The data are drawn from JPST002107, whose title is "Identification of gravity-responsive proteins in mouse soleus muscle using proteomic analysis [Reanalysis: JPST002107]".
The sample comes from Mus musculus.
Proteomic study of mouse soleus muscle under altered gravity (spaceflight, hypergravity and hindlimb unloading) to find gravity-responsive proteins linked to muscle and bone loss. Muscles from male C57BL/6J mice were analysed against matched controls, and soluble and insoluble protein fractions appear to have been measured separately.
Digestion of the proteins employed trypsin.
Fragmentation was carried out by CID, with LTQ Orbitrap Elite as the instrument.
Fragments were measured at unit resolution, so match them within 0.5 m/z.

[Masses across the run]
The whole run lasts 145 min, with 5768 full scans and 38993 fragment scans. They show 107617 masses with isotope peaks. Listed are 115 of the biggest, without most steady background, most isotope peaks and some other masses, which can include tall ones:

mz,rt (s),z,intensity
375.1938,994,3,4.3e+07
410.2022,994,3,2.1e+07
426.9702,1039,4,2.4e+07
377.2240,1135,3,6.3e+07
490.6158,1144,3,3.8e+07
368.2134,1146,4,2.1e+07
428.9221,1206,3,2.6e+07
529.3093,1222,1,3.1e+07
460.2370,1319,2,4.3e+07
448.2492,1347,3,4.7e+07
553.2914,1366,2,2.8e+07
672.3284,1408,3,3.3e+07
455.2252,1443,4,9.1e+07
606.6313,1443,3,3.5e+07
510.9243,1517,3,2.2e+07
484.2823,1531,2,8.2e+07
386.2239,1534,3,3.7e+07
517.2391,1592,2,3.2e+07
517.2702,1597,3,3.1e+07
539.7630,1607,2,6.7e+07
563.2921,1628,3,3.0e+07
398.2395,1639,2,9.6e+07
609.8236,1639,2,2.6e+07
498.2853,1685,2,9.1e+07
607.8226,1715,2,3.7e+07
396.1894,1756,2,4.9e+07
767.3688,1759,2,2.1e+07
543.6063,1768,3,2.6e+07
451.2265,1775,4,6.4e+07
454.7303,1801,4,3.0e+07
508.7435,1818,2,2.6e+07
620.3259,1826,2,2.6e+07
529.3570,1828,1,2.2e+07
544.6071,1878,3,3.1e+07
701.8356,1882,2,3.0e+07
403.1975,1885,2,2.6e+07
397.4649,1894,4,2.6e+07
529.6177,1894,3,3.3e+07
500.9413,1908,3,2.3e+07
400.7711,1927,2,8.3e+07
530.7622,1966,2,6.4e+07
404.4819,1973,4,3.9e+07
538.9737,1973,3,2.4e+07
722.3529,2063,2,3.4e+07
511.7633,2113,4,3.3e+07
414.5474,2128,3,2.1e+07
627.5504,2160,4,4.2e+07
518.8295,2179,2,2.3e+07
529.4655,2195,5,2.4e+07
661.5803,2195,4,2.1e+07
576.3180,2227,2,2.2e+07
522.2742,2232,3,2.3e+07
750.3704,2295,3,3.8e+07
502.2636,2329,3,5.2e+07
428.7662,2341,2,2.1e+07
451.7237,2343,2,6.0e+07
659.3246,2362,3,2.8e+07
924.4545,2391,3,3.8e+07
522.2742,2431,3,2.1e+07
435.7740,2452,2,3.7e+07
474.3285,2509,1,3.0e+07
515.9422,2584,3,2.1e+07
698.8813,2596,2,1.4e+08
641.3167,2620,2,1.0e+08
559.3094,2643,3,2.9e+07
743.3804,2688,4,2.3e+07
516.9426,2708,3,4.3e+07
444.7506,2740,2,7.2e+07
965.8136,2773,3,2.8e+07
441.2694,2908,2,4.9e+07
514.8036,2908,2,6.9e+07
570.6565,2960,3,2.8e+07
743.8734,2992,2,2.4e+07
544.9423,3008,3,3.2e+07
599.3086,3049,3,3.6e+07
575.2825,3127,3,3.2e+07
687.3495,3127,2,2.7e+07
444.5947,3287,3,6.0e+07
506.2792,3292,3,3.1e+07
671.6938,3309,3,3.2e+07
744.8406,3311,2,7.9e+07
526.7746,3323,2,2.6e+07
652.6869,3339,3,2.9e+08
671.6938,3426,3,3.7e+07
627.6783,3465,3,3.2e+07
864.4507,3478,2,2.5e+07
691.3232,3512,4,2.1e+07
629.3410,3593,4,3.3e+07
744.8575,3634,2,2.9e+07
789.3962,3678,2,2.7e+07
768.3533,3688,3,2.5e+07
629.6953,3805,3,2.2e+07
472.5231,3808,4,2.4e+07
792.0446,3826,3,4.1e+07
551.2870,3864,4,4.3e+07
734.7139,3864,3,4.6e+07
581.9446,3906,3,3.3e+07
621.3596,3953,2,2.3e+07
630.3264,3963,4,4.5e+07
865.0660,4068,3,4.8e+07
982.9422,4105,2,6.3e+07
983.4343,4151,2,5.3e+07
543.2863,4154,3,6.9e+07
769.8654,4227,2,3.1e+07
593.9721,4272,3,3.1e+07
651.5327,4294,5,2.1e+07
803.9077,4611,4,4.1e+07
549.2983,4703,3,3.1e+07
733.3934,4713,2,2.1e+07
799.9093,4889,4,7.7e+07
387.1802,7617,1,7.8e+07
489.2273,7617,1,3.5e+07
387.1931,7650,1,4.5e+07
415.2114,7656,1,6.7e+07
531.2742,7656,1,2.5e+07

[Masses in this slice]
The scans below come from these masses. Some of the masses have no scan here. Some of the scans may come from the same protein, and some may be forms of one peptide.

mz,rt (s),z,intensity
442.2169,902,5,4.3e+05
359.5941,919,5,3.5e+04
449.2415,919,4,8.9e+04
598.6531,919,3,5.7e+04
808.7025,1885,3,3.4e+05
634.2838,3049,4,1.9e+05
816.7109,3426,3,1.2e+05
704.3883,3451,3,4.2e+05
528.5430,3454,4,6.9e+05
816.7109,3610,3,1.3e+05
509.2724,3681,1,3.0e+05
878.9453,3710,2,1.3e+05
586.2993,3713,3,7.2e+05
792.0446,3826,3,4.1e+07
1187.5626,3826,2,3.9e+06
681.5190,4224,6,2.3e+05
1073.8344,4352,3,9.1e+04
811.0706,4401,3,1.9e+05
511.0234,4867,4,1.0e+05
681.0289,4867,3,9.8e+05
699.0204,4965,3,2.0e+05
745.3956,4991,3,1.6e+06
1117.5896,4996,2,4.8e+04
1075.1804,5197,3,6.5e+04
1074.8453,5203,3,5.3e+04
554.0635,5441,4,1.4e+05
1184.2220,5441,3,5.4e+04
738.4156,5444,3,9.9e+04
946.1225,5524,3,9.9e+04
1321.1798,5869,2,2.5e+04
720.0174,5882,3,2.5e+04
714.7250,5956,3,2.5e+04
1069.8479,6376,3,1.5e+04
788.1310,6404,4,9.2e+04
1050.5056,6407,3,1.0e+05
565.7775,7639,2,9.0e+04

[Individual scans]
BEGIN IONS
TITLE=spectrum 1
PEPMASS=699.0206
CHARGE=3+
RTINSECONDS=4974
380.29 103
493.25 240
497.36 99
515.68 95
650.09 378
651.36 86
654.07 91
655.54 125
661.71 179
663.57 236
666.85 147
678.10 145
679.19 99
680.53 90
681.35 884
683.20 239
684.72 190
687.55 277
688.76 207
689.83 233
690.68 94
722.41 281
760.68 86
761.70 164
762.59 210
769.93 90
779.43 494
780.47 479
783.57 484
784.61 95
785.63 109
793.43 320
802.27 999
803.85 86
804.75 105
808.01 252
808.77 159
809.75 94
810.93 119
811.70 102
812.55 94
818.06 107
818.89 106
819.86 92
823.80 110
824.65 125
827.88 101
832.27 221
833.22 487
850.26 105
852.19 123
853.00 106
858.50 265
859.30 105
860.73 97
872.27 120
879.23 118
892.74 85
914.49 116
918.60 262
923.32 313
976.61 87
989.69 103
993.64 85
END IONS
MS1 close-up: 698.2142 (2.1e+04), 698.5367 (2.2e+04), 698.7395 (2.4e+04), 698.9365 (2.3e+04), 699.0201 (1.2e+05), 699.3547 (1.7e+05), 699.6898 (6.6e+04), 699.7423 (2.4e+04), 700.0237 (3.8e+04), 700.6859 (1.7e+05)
Fragment ions: y5 722.41, y6 779.43, y8 993.64, y14++ 802.27, y15++ 858.50, y16++ 923.32, b3 380.29, b4 493.25, b12-H2O++ 650.09
ID: SYELPDGQVITIGNER[+0.9840]FR (70%); or SYELPDGQVITIGN[+0.9840]ERFR (20%); or another sequence or form (10%)
Positional isomers that this scan does not fully resolve.
Source protein: Actin, alpha skeletal muscle (Acta1, P68134) (or a close relative)

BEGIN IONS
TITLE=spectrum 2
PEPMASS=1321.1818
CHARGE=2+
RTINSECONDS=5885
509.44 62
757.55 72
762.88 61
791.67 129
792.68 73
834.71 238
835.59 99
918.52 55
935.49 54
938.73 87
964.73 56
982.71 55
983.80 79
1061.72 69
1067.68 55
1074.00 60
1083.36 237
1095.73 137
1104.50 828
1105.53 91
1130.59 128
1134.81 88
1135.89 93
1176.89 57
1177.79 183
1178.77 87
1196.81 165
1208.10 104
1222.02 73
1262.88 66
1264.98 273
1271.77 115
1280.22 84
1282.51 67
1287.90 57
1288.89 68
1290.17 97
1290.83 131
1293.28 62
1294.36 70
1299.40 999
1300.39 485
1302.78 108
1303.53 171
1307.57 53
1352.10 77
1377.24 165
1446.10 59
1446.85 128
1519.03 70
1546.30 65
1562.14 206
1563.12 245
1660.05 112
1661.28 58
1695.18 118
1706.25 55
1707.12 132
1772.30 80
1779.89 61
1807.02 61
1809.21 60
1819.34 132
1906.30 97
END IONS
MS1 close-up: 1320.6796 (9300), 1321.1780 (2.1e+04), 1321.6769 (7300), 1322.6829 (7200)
Fragment ions: y5 509.44, y11 1176.89, b10 935.49, b18 1660.05, b19 1807.02, y14-NH3 1446.85, b10-NH3 918.52, b14-H2O 1271.77
ID: TFGGAPGFSLGSPLSSPVFPRAGFGTK selected as M+2 (60%); or LGVTSVSKDSVSLSWLKPEHDGGSR (15%); or another sequence or form (25%)
The evidence is split between these peptides.
Source protein: Desmin (Des, P31001), if the peptide is right

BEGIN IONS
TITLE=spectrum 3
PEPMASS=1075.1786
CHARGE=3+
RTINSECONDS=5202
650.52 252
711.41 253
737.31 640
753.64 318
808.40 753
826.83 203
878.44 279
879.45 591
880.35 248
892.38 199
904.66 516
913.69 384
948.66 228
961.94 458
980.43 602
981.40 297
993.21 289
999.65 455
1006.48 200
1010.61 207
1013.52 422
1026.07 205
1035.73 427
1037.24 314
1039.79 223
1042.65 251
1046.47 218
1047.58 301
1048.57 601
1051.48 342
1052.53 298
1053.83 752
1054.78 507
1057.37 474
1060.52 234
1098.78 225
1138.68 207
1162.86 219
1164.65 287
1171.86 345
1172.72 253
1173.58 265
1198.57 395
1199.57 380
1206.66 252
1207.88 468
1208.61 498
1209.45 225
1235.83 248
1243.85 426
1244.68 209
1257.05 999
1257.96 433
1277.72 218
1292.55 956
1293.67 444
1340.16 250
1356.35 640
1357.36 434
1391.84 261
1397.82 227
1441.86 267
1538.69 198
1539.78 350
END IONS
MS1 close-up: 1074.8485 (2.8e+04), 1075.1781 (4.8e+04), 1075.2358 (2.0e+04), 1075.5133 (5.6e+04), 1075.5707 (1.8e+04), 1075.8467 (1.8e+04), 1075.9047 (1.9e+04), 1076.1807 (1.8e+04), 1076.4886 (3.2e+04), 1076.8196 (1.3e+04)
Fragment ions: y7 737.31, y8 808.40, y9 879.45, y10 980.43, y11 1051.48, y12 1198.57, b11 1391.84, b14++ 892.38, b16++ 1013.52, b20++ 1208.61, y9 M+1 880.35, y10 M+1 981.40
ID: DIK[+58.0055]EKLC[+57.0215]YVALDFENEM[+15.9949]ATAASSSSLEK (20%); or DIKEK[+58.0055]LC[+57.0215]YVALDFENEM[+15.9949]ATAASSSSLEK (15%); or another sequence or form (65%)
Positional isomers that this scan does not fully resolve.
Source protein: Actin, alpha skeletal muscle (Acta1, P68134) (or a close relative), if the peptide is right

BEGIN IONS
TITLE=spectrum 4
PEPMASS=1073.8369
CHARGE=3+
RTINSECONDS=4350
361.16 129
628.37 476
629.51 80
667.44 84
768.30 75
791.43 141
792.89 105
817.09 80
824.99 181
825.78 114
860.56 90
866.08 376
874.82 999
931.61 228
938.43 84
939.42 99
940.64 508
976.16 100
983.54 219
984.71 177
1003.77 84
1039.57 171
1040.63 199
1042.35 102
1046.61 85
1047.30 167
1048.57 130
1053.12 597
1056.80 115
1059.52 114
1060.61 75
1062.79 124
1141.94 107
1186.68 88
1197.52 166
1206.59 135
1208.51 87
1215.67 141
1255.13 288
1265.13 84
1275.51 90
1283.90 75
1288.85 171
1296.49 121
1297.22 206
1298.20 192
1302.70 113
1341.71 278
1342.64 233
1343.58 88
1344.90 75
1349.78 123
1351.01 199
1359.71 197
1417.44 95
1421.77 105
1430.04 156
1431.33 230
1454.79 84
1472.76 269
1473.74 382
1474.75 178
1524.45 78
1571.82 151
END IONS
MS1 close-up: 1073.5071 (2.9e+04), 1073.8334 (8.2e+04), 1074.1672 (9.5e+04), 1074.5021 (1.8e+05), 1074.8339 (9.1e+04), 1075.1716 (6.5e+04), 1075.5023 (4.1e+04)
Fragment ions: y3 361.16, y6 628.37, y7 791.43, y8 938.43, y9 1039.57, y11 1197.52, y13 1341.71, y14 1472.76, y15 1571.82, b9 1186.68, b10 1349.78, b12++ 768.30, b13++ 824.99, b14++ 874.82, b16++ 983.54, b18++ 1040.63, b20++ 1141.94, y6 M+1 629.51, y13 M+1 1342.64
ID: [+57.0215]-C[+57.0215]DIDIRKDLYANNVMSGGTTM[+15.9949]YPGIADR (30%); or C[+57.0215]DIDIRK[+57.0215]DLYANNVMSGGTTM[+15.9949]YPGIADR (20%); or C[+57.0215]DIDIRKD[+57.0215]LYANNVMSGGTTM[+15.9949]YPGIADR (5%); or C[+57.0215]DID[+57.0215]IRKDLYANNVMSGGTTM[+15.9949]YPGIADR (5%); or another sequence or form (40%)
Positional isomers that this scan does not fully resolve.
Source protein: Actin, alpha skeletal muscle (Acta1, P68134), if the peptide is right

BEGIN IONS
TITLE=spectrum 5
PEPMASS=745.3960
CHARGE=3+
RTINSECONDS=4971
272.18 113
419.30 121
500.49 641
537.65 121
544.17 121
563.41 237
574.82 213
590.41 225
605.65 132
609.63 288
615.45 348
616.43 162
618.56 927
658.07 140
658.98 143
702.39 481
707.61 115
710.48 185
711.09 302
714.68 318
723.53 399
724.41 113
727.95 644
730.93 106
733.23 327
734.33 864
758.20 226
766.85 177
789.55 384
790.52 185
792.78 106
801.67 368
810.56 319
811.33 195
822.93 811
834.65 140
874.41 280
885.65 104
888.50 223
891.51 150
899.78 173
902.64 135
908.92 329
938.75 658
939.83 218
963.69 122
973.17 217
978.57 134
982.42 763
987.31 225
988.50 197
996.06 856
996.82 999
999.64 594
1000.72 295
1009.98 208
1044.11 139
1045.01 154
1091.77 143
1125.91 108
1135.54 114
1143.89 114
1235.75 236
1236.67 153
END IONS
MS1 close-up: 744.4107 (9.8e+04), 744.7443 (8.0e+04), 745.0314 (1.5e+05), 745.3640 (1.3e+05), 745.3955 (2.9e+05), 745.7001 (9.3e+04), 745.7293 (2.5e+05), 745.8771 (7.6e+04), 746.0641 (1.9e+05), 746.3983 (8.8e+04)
Fragment ions: y2 272.18, y3 419.30, y5 615.45, y6 702.39, y7 789.55, y8 902.64, y9 999.64, y10++ 544.17, y16++ 822.93, b6 590.41, b9 891.51, b10 978.57, b11 1091.77, b12++ 574.82, b13 1235.75, b13++ 618.56, b15++ 723.53, b16++ 766.85, b17++ 810.56, b19++ 908.92, b20++ 982.42, y8-NH3 885.65, b9-NH3 874.41, b14-H2O++ 658.07, b15-H2O++ 714.68, b16-H2O++ 758.20, b17-H2O++ 801.67, b19-H2O++ 899.78, b20-H2O++ 973.17, y9++ or y4-H2O 500.49, y5 M+1 616.43, y7 M+1 790.52, y9 M+1 1000.72, b13 M+1 1236.67
ID: RTFGGAPGFSLGSPLSSPVFPR (99%)
Source protein: Desmin (Des, P31001)

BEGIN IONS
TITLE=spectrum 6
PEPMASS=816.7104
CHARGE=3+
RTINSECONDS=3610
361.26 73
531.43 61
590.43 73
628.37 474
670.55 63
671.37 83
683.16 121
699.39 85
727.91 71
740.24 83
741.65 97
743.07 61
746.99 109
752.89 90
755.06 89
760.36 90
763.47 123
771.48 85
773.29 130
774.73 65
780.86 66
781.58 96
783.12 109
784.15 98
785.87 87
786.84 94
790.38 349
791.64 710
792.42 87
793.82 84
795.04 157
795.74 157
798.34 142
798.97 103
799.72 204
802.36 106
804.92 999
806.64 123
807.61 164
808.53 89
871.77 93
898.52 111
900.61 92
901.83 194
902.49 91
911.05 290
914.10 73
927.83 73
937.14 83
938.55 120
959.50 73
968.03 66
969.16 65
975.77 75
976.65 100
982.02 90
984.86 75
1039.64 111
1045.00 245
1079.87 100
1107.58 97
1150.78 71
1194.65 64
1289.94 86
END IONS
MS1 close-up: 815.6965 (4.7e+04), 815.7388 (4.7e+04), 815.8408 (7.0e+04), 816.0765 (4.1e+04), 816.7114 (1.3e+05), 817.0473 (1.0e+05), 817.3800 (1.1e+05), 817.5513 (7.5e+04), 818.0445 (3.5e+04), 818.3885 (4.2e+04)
Fragment ions: y3 361.26, y5 531.43, y6 628.37, y7 791.64, y8 938.55, y9 1039.64, y13++ 671.37, y15++ 786.84, y17++ 900.61, b6 763.47, b8 976.65, b9 1107.58, b10 1194.65, b16++ 911.05, y11-H2O++ 590.43, y14-H2O++ 727.91, b14-H2O++ 746.99
ID: K[+58.0055]DLYANNVMSGGTTM[+15.9949]YPGIADR (65%); or another sequence or form (35%)
Source protein: Actin, alpha skeletal muscle (Acta1, P68134), if the peptide is right

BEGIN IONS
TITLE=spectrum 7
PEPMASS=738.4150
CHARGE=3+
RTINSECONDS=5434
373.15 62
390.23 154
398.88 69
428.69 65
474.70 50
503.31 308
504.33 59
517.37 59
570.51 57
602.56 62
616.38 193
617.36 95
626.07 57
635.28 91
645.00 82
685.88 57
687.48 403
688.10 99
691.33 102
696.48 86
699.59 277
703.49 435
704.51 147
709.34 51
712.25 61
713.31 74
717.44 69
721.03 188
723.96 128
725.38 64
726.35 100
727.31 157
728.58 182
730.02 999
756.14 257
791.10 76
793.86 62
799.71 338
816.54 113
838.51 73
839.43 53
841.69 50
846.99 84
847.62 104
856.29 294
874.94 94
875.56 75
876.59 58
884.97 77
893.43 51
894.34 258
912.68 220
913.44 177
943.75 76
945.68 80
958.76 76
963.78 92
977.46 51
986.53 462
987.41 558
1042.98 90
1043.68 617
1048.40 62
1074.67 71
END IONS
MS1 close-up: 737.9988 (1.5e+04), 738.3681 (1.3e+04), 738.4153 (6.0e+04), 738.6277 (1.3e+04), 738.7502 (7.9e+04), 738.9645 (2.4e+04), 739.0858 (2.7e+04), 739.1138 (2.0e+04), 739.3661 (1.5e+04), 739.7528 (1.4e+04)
Fragment ions: y3 390.23, y4 503.31, y5 616.38, y6 703.49, y7 816.54, y8 945.68, y9 1074.67, y12++ 709.34, y15++ 893.43, y17++ 986.53, y18++ 1042.98, b7++ 398.88, b10++ 570.51, b11++ 635.28, b12++ 699.59, b13++ 756.14, b14++ 799.71, b15++ 856.29, b16++ 912.68, y3-NH3 373.15, b15-H2O++ 846.99, y4 M+1 504.33, y5 M+1 617.36, y6 M+1 704.51
ID: KISVPRDVMLEELSLLTNR (99%)
Source protein: Myozenin-1 (Myoz1, Q9JK37)

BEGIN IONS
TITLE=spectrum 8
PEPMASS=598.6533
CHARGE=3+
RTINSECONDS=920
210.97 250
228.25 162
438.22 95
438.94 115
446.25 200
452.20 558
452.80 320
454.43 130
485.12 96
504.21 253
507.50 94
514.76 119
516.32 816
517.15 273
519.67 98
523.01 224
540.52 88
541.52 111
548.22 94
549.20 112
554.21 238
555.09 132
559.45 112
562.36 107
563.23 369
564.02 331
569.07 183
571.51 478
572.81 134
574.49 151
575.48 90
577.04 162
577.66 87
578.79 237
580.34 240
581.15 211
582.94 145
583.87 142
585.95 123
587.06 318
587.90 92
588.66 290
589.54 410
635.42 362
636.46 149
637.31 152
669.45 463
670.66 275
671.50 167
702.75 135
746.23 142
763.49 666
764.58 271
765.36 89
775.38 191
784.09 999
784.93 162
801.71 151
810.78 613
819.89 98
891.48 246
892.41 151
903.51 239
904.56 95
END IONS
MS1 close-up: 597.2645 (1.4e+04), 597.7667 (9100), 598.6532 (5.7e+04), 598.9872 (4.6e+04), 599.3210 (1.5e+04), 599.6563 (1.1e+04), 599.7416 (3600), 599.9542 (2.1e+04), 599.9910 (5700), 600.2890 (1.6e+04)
Fragment ions: y4 504.21, y5 635.42, y6 763.49, y7 891.48, y7++ 446.25, y8++ 514.76, y9++ 563.23, y13++ 784.09, b2 228.25, b6 669.45, b8 903.51, b8++ 452.20, b9++ 516.32, b10++ 580.34, b13++ 746.23, b14++ 810.78, b9-H2O++ 507.50, b10-H2O++ 571.51, y5 M+1 636.46, y6 M+1 764.58, y7 M+1 892.41, b8 M+1 904.56
ID: ARPESKPHKQMLSER (99%)
Source protein: Atypical kinase COQ8A, mitochondrial (Coq8a, Q60936)

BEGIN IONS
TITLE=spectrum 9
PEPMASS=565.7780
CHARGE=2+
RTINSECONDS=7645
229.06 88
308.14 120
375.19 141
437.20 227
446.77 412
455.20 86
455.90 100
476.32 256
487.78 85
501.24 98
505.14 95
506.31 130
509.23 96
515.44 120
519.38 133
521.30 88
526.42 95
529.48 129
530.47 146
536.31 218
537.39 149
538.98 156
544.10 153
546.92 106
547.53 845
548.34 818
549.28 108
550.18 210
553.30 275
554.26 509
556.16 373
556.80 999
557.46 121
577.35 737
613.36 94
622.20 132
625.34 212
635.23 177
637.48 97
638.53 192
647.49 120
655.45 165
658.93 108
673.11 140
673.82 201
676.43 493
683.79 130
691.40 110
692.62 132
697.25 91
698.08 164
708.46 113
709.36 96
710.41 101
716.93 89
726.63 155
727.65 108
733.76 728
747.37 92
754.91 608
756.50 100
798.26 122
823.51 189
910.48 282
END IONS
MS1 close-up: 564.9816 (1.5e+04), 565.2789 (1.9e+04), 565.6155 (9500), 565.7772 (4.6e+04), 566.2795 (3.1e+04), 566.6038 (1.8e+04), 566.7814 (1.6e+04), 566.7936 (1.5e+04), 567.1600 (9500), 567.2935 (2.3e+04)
Fragment ions: y3 375.19, y4 476.32, y5 577.35, y6 676.43, y7 823.51, y8 910.48, y8++ 455.90, b3 308.14, b4 455.20, b5 554.26, b6 655.45, b7 756.50, b4-H2O 437.20, b5-H2O 536.31, precursor-H2O++ 556.80
ID: GYSFVTTAER (99%)
Source protein: Actin, alpha skeletal muscle (Acta1, P68134) (or a close relative)

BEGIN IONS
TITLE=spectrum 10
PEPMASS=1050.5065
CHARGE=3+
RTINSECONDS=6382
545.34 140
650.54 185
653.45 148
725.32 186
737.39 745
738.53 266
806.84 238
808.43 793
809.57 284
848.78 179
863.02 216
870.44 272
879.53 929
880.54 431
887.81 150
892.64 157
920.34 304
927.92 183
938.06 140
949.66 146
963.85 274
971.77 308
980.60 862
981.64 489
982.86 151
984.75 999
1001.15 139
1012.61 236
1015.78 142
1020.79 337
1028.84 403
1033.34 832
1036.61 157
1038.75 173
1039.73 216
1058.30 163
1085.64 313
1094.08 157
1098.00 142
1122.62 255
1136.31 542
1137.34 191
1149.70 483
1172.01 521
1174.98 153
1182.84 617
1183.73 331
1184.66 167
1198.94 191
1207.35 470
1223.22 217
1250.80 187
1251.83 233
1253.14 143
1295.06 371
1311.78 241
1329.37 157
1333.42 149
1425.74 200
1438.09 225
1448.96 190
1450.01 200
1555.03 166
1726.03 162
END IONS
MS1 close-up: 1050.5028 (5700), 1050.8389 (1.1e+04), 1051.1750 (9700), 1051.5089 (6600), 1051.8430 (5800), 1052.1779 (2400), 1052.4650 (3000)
Fragment ions: y6 650.54, y7 737.39, y8 808.43, y9 879.53, y10 980.60, y12 1182.84, y13 1311.78, y14 1425.74, y19++ 1001.15, b9 1149.70, b12 1448.96, b14++ 863.02, b15++ 920.34, b16++ 984.75, b18++ 1085.64, b19++ 1136.31, b20++ 1172.01, b21++ 1207.35, b22++ 1250.80, b26++ 1438.09, y5-H2O 545.34, b7-NH3 870.44, y7 M+1 738.53, y8 M+1 809.57, y9 M+1 880.54, y10 M+1 981.64, y12 M+1 1183.73, b12 M+1 1450.01
ID: DIKEKLC[+57.0215]YVALDFENEMATAASSSSLEK (99%)
Source protein: Actin, alpha skeletal muscle (Acta1, P68134) (or a close relative)

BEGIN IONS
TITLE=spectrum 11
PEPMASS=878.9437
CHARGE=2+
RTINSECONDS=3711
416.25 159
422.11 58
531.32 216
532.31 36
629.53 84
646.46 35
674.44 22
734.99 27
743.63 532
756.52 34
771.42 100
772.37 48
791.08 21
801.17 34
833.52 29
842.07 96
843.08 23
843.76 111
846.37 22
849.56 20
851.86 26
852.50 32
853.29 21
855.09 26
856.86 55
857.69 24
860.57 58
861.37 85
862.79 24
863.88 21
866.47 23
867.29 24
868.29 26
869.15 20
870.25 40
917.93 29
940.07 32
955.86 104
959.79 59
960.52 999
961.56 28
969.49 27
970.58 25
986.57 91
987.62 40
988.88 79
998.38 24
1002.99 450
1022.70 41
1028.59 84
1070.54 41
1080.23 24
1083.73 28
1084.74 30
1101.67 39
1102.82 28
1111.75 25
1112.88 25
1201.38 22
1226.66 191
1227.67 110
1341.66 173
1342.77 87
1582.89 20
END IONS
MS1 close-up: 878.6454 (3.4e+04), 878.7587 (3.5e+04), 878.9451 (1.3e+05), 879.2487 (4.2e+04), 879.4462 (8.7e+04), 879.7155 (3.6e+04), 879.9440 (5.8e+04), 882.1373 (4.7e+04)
Fragment ions: y3 416.25, y4 531.32, y5 646.46, y8 986.57, y9 1101.67, y10++ 629.53, y12++ 743.63, b6 771.42, b8 998.38, b9 1111.75, b10 1226.66, b11 1341.66, y8-NH3 969.49, y4 M+1 532.31, b6 M+1 772.37, y8 M+1 987.62, y9 M+1 1102.82, b10 M+1 1227.67, b11 M+1 1342.77
ID: [+57.0215]-VDVERDNLIDDLQR (85%); or another sequence or form (15%)
Source protein: Desmin (Des, P31001)

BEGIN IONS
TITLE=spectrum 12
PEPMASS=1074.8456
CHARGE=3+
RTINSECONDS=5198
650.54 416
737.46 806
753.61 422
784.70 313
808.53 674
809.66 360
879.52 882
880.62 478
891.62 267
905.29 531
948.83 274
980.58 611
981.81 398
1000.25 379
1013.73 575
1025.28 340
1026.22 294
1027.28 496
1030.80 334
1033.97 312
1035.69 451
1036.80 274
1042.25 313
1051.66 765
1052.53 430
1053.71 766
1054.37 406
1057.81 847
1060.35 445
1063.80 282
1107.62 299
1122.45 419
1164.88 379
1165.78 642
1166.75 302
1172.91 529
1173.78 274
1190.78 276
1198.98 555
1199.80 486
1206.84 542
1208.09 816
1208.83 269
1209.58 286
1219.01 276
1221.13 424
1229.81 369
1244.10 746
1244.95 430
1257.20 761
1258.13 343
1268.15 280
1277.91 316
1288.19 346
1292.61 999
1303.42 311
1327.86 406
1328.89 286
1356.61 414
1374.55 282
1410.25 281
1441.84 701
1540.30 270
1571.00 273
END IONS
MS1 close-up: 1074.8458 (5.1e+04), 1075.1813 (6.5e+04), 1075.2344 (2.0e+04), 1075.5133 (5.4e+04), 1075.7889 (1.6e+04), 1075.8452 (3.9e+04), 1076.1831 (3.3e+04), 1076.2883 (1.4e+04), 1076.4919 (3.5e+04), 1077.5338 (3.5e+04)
Fragment ions: y6 650.54, y7 737.46, y8 808.53, y9 879.52, y10 980.58, y11 1051.66, y13 1327.86, y14 1441.84, y15 1571.00, b8 1107.62, b12++ 753.61, b14++ 891.62, b15++ 948.83, b18++ 1122.45, b19++ 1172.91, b20++ 1208.09, b24++ 1374.55, y8 M+1 809.66, y9 M+1 880.62, y11 M+1 1052.53, y13 M+1 1328.89
ID: DIKEK[+57.0215]LC[+57.0215]YVALDFENEM[+15.9949]ATAASSSSLEK (20%); or DIK[+57.0215]EKLC[+57.0215]YVALDFENEM[+15.9949]ATAASSSSLEK (20%); or [+57.0215]-DIKEKLC[+57.0215]YVALDFENEM[+15.9949]ATAASSSSLEK (10%); or DIKE[+57.0215]KLC[+57.0215]YVALDFENEM[+15.9949]ATAASSSSLEK (5%); or another sequence or form (45%)
Positional isomers that this scan does not fully resolve.
Source protein: Actin, alpha skeletal muscle (Acta1, P68134) (or a close relative), if the peptide is right

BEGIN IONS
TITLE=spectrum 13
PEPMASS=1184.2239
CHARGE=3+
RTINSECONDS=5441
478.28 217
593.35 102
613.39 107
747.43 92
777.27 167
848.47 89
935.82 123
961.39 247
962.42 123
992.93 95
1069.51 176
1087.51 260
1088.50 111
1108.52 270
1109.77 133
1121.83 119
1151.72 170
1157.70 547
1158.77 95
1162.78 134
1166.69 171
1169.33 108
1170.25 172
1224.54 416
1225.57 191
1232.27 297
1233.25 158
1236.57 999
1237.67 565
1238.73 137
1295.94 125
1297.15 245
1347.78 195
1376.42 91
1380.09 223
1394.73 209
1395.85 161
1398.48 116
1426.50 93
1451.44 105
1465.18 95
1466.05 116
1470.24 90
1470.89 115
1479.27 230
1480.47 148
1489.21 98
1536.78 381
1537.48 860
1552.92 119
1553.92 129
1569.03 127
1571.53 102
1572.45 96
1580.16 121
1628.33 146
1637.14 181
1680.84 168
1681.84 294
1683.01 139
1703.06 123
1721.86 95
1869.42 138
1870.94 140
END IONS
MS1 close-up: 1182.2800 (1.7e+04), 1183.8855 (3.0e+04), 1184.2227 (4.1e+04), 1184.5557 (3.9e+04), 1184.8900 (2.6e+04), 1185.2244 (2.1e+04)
Fragment ions: none made
ID: unassigned

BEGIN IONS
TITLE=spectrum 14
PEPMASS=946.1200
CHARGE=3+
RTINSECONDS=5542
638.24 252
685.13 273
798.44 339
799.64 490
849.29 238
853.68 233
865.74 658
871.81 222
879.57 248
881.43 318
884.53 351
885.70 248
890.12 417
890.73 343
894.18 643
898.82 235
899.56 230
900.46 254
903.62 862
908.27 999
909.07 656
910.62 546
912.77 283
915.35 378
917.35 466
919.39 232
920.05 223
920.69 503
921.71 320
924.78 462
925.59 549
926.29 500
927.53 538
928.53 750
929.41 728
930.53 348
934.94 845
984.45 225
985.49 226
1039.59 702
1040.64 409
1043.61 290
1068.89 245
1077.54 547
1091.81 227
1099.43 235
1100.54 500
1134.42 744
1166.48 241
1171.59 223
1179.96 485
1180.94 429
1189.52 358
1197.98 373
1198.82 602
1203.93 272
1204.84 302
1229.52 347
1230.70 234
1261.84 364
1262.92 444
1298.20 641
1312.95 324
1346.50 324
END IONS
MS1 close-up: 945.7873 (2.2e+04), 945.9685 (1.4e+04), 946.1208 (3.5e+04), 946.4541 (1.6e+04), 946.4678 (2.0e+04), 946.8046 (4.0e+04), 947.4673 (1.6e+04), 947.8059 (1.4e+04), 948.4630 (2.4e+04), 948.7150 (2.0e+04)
Fragment ions: y8 926.29, y9 1039.59, y15++ 871.81, y17++ 984.45, y19++ 1099.43, y20++ 1179.96, b5 638.24, b11++ 685.13, b14++ 849.29, b15++ 898.82, y7 or y14++ 798.44, y9 M+1 1040.64
ID: SINYC[+57.0215]ETPKFQLDTVLQNFSSDTK selected as M+1 (65%); or SINYC[+57.0215]ETPKFQLDTVLQN[+0.9840]FSSDTK (5%); or another sequence or form (30%)
Deamidation and a 13C precursor both add about 1 Da.
Source protein: Nebulin (Neb, A0A571BF58), if the peptide is right

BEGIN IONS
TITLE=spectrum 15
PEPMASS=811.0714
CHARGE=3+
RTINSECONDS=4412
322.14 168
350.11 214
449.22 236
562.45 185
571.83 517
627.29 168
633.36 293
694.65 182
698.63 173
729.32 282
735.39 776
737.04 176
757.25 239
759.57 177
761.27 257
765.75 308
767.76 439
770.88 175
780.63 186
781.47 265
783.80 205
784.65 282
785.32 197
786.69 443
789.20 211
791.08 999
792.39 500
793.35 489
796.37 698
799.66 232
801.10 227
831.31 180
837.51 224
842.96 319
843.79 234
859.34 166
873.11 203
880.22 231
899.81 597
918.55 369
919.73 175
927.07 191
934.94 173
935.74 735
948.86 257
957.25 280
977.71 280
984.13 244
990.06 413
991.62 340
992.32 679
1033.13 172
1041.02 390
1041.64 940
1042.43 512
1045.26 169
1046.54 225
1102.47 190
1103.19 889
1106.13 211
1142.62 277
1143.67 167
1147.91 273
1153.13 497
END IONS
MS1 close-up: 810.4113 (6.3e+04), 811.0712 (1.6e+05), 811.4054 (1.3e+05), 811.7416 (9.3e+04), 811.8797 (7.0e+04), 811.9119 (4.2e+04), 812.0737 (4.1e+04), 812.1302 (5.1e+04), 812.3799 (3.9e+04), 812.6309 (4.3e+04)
Fragment ions: y7 918.55, y8 1046.54, y12++ 792.39, y14++ 899.81, y17++ 1102.47, b5 633.36, b8 977.71, b13++ 801.10, y7 M+1 919.73
ID: KVYELQSENMYKSDLEWLR (90%)
Source protein: Nebulin (Neb, A0A571BF58)

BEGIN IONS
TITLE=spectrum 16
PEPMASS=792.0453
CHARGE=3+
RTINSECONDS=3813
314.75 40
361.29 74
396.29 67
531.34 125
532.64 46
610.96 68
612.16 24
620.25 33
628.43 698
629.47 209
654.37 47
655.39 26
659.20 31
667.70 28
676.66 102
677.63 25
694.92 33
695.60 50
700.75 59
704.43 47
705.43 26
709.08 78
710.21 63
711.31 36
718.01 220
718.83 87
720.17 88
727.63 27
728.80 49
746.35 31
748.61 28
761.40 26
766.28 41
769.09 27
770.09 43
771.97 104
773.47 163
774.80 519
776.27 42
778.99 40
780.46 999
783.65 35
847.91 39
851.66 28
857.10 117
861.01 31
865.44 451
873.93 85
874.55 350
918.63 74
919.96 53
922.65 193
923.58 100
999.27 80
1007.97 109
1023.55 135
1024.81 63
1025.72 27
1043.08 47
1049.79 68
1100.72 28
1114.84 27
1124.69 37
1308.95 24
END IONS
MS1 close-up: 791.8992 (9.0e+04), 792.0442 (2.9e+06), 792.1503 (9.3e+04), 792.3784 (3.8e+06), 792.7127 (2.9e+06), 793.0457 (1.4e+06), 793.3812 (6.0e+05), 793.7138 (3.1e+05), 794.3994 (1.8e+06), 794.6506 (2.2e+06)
Fragment ions: y3 361.29, y5 531.34, y6 628.43, y6++ 314.75, y7++ 396.29, y9 1023.55, y10 1124.69, b8 918.63, b13++ 676.66, b16++ 873.93, b19++ 1007.97, b20++ 1043.08, b21++ 1100.72, y7-H2O 773.47, y14-H2O++ 720.17, b14-H2O++ 718.01, b17++ or y8 922.65, y6 M+1 629.47
ID: KDLYANNVMSGGTTMYPGIADR (99%)
Source protein: Actin, alpha skeletal muscle (Acta1, P68134)

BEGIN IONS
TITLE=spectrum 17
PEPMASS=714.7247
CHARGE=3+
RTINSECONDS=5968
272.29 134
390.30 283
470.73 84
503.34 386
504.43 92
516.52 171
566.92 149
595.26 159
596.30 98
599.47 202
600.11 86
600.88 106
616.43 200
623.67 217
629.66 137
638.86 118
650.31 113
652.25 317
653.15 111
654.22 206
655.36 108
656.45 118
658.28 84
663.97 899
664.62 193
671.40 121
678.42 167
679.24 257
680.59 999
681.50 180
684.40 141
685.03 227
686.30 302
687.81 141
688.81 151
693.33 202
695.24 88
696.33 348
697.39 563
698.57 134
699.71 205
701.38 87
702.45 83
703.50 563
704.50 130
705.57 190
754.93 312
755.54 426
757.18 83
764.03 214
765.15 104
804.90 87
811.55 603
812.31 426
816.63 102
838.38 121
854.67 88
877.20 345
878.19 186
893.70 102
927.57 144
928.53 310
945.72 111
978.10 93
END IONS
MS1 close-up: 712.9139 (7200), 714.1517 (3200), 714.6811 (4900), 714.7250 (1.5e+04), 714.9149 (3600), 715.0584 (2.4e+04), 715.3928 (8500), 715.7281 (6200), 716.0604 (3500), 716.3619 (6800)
Fragment ions: y3 390.30, y4 503.34, y5 616.43, y6 703.50, y7 816.63, y8 945.72, y15++ 893.70, b11++ 663.97, b13++ 764.03, b15++ 877.20, b13-H2O++ 754.93, b14-H2O++ 811.55, b10++ or y5-NH3 599.47, y4 M+1 504.43, y6 M+1 704.50
ID: [+57.0215]-ISVPRDVMLEELSLLTNR (35%); or another sequence or form (65%)
Source protein: Myozenin-1 (Myoz1, Q9JK37), if the peptide is right

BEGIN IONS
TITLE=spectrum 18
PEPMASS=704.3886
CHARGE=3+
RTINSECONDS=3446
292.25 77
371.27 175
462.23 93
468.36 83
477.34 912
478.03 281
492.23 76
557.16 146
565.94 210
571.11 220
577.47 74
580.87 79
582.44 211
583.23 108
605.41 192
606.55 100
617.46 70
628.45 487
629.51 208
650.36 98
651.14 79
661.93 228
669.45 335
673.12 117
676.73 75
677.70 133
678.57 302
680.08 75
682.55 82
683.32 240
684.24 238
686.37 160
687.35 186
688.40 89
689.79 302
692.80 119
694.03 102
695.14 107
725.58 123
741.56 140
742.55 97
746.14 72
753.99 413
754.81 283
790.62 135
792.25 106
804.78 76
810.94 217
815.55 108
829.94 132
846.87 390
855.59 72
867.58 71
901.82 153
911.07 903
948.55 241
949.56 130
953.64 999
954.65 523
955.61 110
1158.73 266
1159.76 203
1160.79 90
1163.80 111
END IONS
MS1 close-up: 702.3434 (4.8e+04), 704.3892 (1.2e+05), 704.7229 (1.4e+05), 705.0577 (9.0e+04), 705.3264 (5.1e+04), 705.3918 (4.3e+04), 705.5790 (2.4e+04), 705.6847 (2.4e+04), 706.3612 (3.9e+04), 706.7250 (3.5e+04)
Fragment ions: y5 628.45, y6 741.56, y6++ 371.27, y8 953.64, y8++ 477.34, y10 1163.80, y10++ 582.44, y13++ 725.58, y14++ 753.99, y18+++ 650.36, b2 292.25, b4 492.23, b5 605.41, b9 948.55, b11 1158.73, b16++ 855.59, b11-H2O++ 571.11, a5 577.47, b5 M+1 606.55, y5 M+1 629.51, b9 M+1 949.56, y8 M+1 954.65, b11 M+1 1159.76
ID: YKEAIGQGTPIPDLPEVKR (99%)
Source protein: Nebulin (Neb, A0A571BF58)

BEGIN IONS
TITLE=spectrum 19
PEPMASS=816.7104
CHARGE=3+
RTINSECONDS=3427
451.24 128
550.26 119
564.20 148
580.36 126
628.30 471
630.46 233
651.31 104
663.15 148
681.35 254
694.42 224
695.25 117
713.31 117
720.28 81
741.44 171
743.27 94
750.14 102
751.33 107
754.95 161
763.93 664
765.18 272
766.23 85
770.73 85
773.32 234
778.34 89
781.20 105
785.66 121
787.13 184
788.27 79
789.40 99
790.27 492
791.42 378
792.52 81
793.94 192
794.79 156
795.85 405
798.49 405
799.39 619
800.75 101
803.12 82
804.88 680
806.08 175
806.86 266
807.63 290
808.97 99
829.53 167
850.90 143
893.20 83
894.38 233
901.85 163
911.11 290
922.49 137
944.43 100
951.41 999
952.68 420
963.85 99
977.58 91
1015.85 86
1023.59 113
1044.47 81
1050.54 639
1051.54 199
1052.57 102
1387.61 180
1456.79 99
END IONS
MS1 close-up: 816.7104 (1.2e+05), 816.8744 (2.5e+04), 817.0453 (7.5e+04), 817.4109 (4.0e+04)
Fragment ions: y6 628.30, y8 922.49, y9 1023.59, b13++ 713.31, b14++ 763.93, b15++ 829.53, b16++ 911.11, b19++ 1044.47, y7-H2O 773.32, b14-H2O++ 754.95, b12++ or y13++ 663.15
ID: K[+58.0055]DLYANNVM[+15.9949]SGGTTMYPGIADR (30%); or another sequence or form (70%)
Source protein: Actin, alpha skeletal muscle (Acta1, P68134), if the peptide is right

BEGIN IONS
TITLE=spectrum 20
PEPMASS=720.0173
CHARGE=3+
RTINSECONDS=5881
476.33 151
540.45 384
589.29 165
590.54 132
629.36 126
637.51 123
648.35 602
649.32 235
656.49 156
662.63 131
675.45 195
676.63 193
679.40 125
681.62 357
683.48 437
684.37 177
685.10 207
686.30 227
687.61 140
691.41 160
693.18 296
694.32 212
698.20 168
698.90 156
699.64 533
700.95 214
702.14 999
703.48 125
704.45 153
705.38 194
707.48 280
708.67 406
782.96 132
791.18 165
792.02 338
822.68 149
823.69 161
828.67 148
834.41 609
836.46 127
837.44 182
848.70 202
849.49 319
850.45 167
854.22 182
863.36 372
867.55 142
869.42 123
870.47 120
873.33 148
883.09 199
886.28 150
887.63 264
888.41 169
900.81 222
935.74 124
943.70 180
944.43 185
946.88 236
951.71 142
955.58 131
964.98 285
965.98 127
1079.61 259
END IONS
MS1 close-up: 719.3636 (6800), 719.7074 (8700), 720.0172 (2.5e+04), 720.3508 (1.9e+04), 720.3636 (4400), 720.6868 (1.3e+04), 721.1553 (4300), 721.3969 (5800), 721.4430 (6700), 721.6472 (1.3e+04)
Fragment ions: y7 869.42, y16++ 863.36, y19++ 955.58, b12++ 540.45, y17-H3PO4++ 849.49, y9 or b12 1079.61, precursor-H3PO4+++ 687.61
ID: TFGGAPGFSLGSPLS[+79.9663]SPVFPR (20%); or TFGGAPGFSLGSPLSS[+79.9663]PVFPR (15%); or another sequence or form (65%)
Positional isomers that this scan does not fully resolve.
Source protein: Desmin (Des, P31001), if the peptide is right

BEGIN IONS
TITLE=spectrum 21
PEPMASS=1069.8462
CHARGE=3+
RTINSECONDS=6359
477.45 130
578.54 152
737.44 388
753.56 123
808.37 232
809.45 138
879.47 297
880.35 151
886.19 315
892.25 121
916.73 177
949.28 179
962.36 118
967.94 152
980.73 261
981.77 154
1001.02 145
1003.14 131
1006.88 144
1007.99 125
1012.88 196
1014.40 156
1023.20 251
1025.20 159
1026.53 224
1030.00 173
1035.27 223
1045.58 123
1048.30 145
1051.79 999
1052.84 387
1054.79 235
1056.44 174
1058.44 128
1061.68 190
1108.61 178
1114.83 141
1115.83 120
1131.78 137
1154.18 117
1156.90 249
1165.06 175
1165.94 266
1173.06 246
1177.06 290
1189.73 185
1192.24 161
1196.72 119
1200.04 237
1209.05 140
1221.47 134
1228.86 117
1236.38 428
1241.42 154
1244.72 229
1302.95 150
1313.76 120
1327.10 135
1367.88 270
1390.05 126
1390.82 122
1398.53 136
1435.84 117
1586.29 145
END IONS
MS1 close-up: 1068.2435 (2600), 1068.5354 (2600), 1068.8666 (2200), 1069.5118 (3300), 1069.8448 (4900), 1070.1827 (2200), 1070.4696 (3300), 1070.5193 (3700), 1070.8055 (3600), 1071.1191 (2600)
Fragment ions: y7 737.44, y8 808.37, y9 879.47, y10 980.73, y11 1051.79, y19++ 1001.02, b8 1108.61, b14++ 892.25, b15++ 949.28, b18++ 1114.83, b19++ 1165.06, b21++ 1236.38, b9-H2O 1189.73, y8 M+1 809.45, y9 M+1 880.35, y10 M+1 981.77, y11 M+1 1052.84
ID: DIKEK[+58.0055]LC[+57.0215]YVALDFENEMATAASSSSLEK (15%); or DIK[+58.0055]EKLC[+57.0215]YVALDFENEMATAASSSSLEK (15%); or another sequence or form (70%)
Positional isomers that this scan does not fully resolve.
Source protein: Actin, alpha skeletal muscle (Acta1, P68134) (or a close relative), if the peptide is right

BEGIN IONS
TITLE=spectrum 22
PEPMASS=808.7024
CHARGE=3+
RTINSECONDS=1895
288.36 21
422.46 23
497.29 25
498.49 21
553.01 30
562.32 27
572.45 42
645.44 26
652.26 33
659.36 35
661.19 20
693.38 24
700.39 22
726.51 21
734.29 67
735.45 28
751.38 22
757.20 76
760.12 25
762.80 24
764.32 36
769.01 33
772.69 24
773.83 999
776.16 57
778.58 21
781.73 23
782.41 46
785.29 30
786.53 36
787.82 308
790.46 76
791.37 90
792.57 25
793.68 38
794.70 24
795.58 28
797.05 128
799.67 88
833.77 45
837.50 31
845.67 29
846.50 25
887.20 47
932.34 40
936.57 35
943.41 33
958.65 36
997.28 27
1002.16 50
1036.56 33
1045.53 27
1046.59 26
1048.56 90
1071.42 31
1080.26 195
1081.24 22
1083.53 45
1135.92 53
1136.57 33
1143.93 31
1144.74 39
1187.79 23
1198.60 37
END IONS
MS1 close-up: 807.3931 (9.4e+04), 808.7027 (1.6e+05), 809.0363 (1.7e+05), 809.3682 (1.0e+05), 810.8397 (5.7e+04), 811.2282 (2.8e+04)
Fragment ions: y5 562.32, y7 734.29, y10 1083.53, y11 1198.60, y17++ 936.57, y18++ 1002.16, y20++ 1080.26, b6 652.26, b14-H2O++ or b14-NH3++ 787.82, y7 M+1 735.45
ID: HQGVMVGM[+15.9949]GQK[+57.0215]DSYVGDEAQSK (65%); or another sequence or form (35%)
Source protein: Actin, alpha skeletal muscle (Acta1, P68134) (or a close relative), if the peptide is right

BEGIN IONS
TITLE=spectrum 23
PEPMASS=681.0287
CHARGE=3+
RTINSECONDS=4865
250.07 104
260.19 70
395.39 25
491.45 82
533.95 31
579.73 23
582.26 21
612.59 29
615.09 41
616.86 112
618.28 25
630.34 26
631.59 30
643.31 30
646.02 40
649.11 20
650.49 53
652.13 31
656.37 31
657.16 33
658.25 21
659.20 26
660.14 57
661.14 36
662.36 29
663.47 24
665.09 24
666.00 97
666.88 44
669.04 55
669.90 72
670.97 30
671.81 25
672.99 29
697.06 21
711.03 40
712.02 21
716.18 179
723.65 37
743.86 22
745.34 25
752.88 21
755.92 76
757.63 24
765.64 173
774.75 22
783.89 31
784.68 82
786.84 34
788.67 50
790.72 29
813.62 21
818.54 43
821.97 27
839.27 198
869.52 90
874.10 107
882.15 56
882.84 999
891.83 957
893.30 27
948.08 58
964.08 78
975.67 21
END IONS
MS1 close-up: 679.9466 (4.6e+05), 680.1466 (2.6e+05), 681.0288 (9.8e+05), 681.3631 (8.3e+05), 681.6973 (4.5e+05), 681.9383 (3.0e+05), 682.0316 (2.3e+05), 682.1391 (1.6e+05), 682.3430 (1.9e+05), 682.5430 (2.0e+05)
Fragment ions: y5 630.34, y12++ 716.18, y13++ 765.64, y14++ 839.27, y15++ 882.84, y16++ 964.08, b15++ 891.83, a2 250.07
ID: [+57.0215]-GYSFVTTAEREIVRDIK (85%); or another sequence or form (15%)
Source protein: Actin, alpha skeletal muscle (Acta1, P68134) (or a close relative)

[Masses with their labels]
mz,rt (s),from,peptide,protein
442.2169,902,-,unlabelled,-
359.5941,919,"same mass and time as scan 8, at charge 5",ARPESKPHKQMLSER,Coq8a
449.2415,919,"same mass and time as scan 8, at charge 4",ARPESKPHKQMLSER,Coq8a
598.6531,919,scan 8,ARPESKPHKQMLSER,Coq8a
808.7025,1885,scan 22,HQGVMVGM[+15.9949]GQK[+57.0215]DSYVGDEAQSK (uncertain),"Acta1 (or a close relative), if the peptide is right"
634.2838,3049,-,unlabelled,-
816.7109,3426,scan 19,K[+58.0055]DLYANNVM[+15.9949]SGGTTMYPGIADR (only a guess),"Acta1, if the peptide is right"
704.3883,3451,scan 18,YKEAIGQGTPIPDLPEVKR,Neb
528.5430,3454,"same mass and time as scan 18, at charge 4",YKEAIGQGTPIPDLPEVKR,Neb
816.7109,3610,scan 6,K[+58.0055]DLYANNVMSGGTTM[+15.9949]YPGIADR (uncertain),"Acta1, if the peptide is right"
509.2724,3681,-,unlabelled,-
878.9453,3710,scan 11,[+57.0215]-VDVERDNLIDDLQR,Des
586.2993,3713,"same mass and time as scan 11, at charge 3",[+57.0215]-VDVERDNLIDDLQR,Des
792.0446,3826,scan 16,KDLYANNVMSGGTTMYPGIADR,Acta1
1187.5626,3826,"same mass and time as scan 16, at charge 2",KDLYANNVMSGGTTMYPGIADR,Acta1
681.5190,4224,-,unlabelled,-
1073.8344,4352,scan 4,[+57.0215]-C[+57.0215]DIDIRKDLYANNVMSGGTTM[+15.9949]YPGIADR (only a guess),"Acta1, if the peptide is right"
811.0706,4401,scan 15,KVYELQSENMYKSDLEWLR,Neb
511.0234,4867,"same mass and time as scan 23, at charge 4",[+57.0215]-GYSFVTTAEREIVRDIK,Acta1 (or a close relative)
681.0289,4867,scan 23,[+57.0215]-GYSFVTTAEREIVRDIK,Acta1 (or a close relative)
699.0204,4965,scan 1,SYELPDGQVITIGNER[+0.9840]FR (site uncertain),Acta1 (or a close relative)
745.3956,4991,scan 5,RTFGGAPGFSLGSPLSSPVFPR,Des
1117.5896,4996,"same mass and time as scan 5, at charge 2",RTFGGAPGFSLGSPLSSPVFPR,Des
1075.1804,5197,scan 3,DIK[+58.0055]EKLC[+57.0215]YVALDFENEM[+15.9949]ATAASSSSLEK (only a guess),"Acta1 (or a close relative), if the peptide is right"
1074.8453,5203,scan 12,DIKEK[+57.0215]LC[+57.0215]YVALDFENEM[+15.9949]ATAASSSSLEK (only a guess),"Acta1 (or a close relative), if the peptide is right"
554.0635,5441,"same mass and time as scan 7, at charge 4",KISVPRDVMLEELSLLTNR,Myoz1
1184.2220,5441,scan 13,unlabelled,-
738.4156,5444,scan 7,KISVPRDVMLEELSLLTNR,Myoz1
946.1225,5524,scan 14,SINYC[+57.0215]ETPKFQLDTVLQNFSSDTK selected as M+1 (uncertain),"Neb, if the peptide is right"
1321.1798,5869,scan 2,TFGGAPGFSLGSPLSSPVFPRAGFGTK selected as M+2 (uncertain),"Des, if the peptide is right"
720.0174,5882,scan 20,TFGGAPGFSLGSPLS[+79.9663]SPVFPR (only a guess),"Des, if the peptide is right"
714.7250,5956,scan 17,[+57.0215]-ISVPRDVMLEELSLLTNR (only a guess),"Myoz1, if the peptide is right"
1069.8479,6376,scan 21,DIKEK[+58.0055]LC[+57.0215]YVALDFENEMATAASSSSLEK (only a guess),"Acta1 (or a close relative), if the peptide is right"
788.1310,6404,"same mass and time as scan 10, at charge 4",DIKEKLC[+57.0215]YVALDFENEMATAASSSSLEK,Acta1 (or a close relative)
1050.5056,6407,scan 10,DIKEKLC[+57.0215]YVALDFENEMATAASSSSLEK,Acta1 (or a close relative)
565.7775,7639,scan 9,GYSFVTTAER,Acta1 (or a close relative)

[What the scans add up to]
- Scans 1, 9, 10, 16 and 23: 5 peptides of Actin, alpha skeletal muscle (Acta1, P68134). These scans cover residues 199-258 and 293-314 of its 377 residues. 4 of the peptides could also come from a close relative. Scans 3, 4, 6, 12, 19, 21 and 22 may belong here too.
- Scans 5 and 11: 2 peptides of Desmin (Des, P31001). These scans cover residues 16-37 and 175-188 of its 469 residues. Scans 2 and 20 may belong here too.
- Scans 15 and 18: 2 peptides of Nebulin (Neb, A0A571BF58). These scans cover residues 2397-2415 and 6944-6962 of its 7523 residues. Scan 14 may belong here too.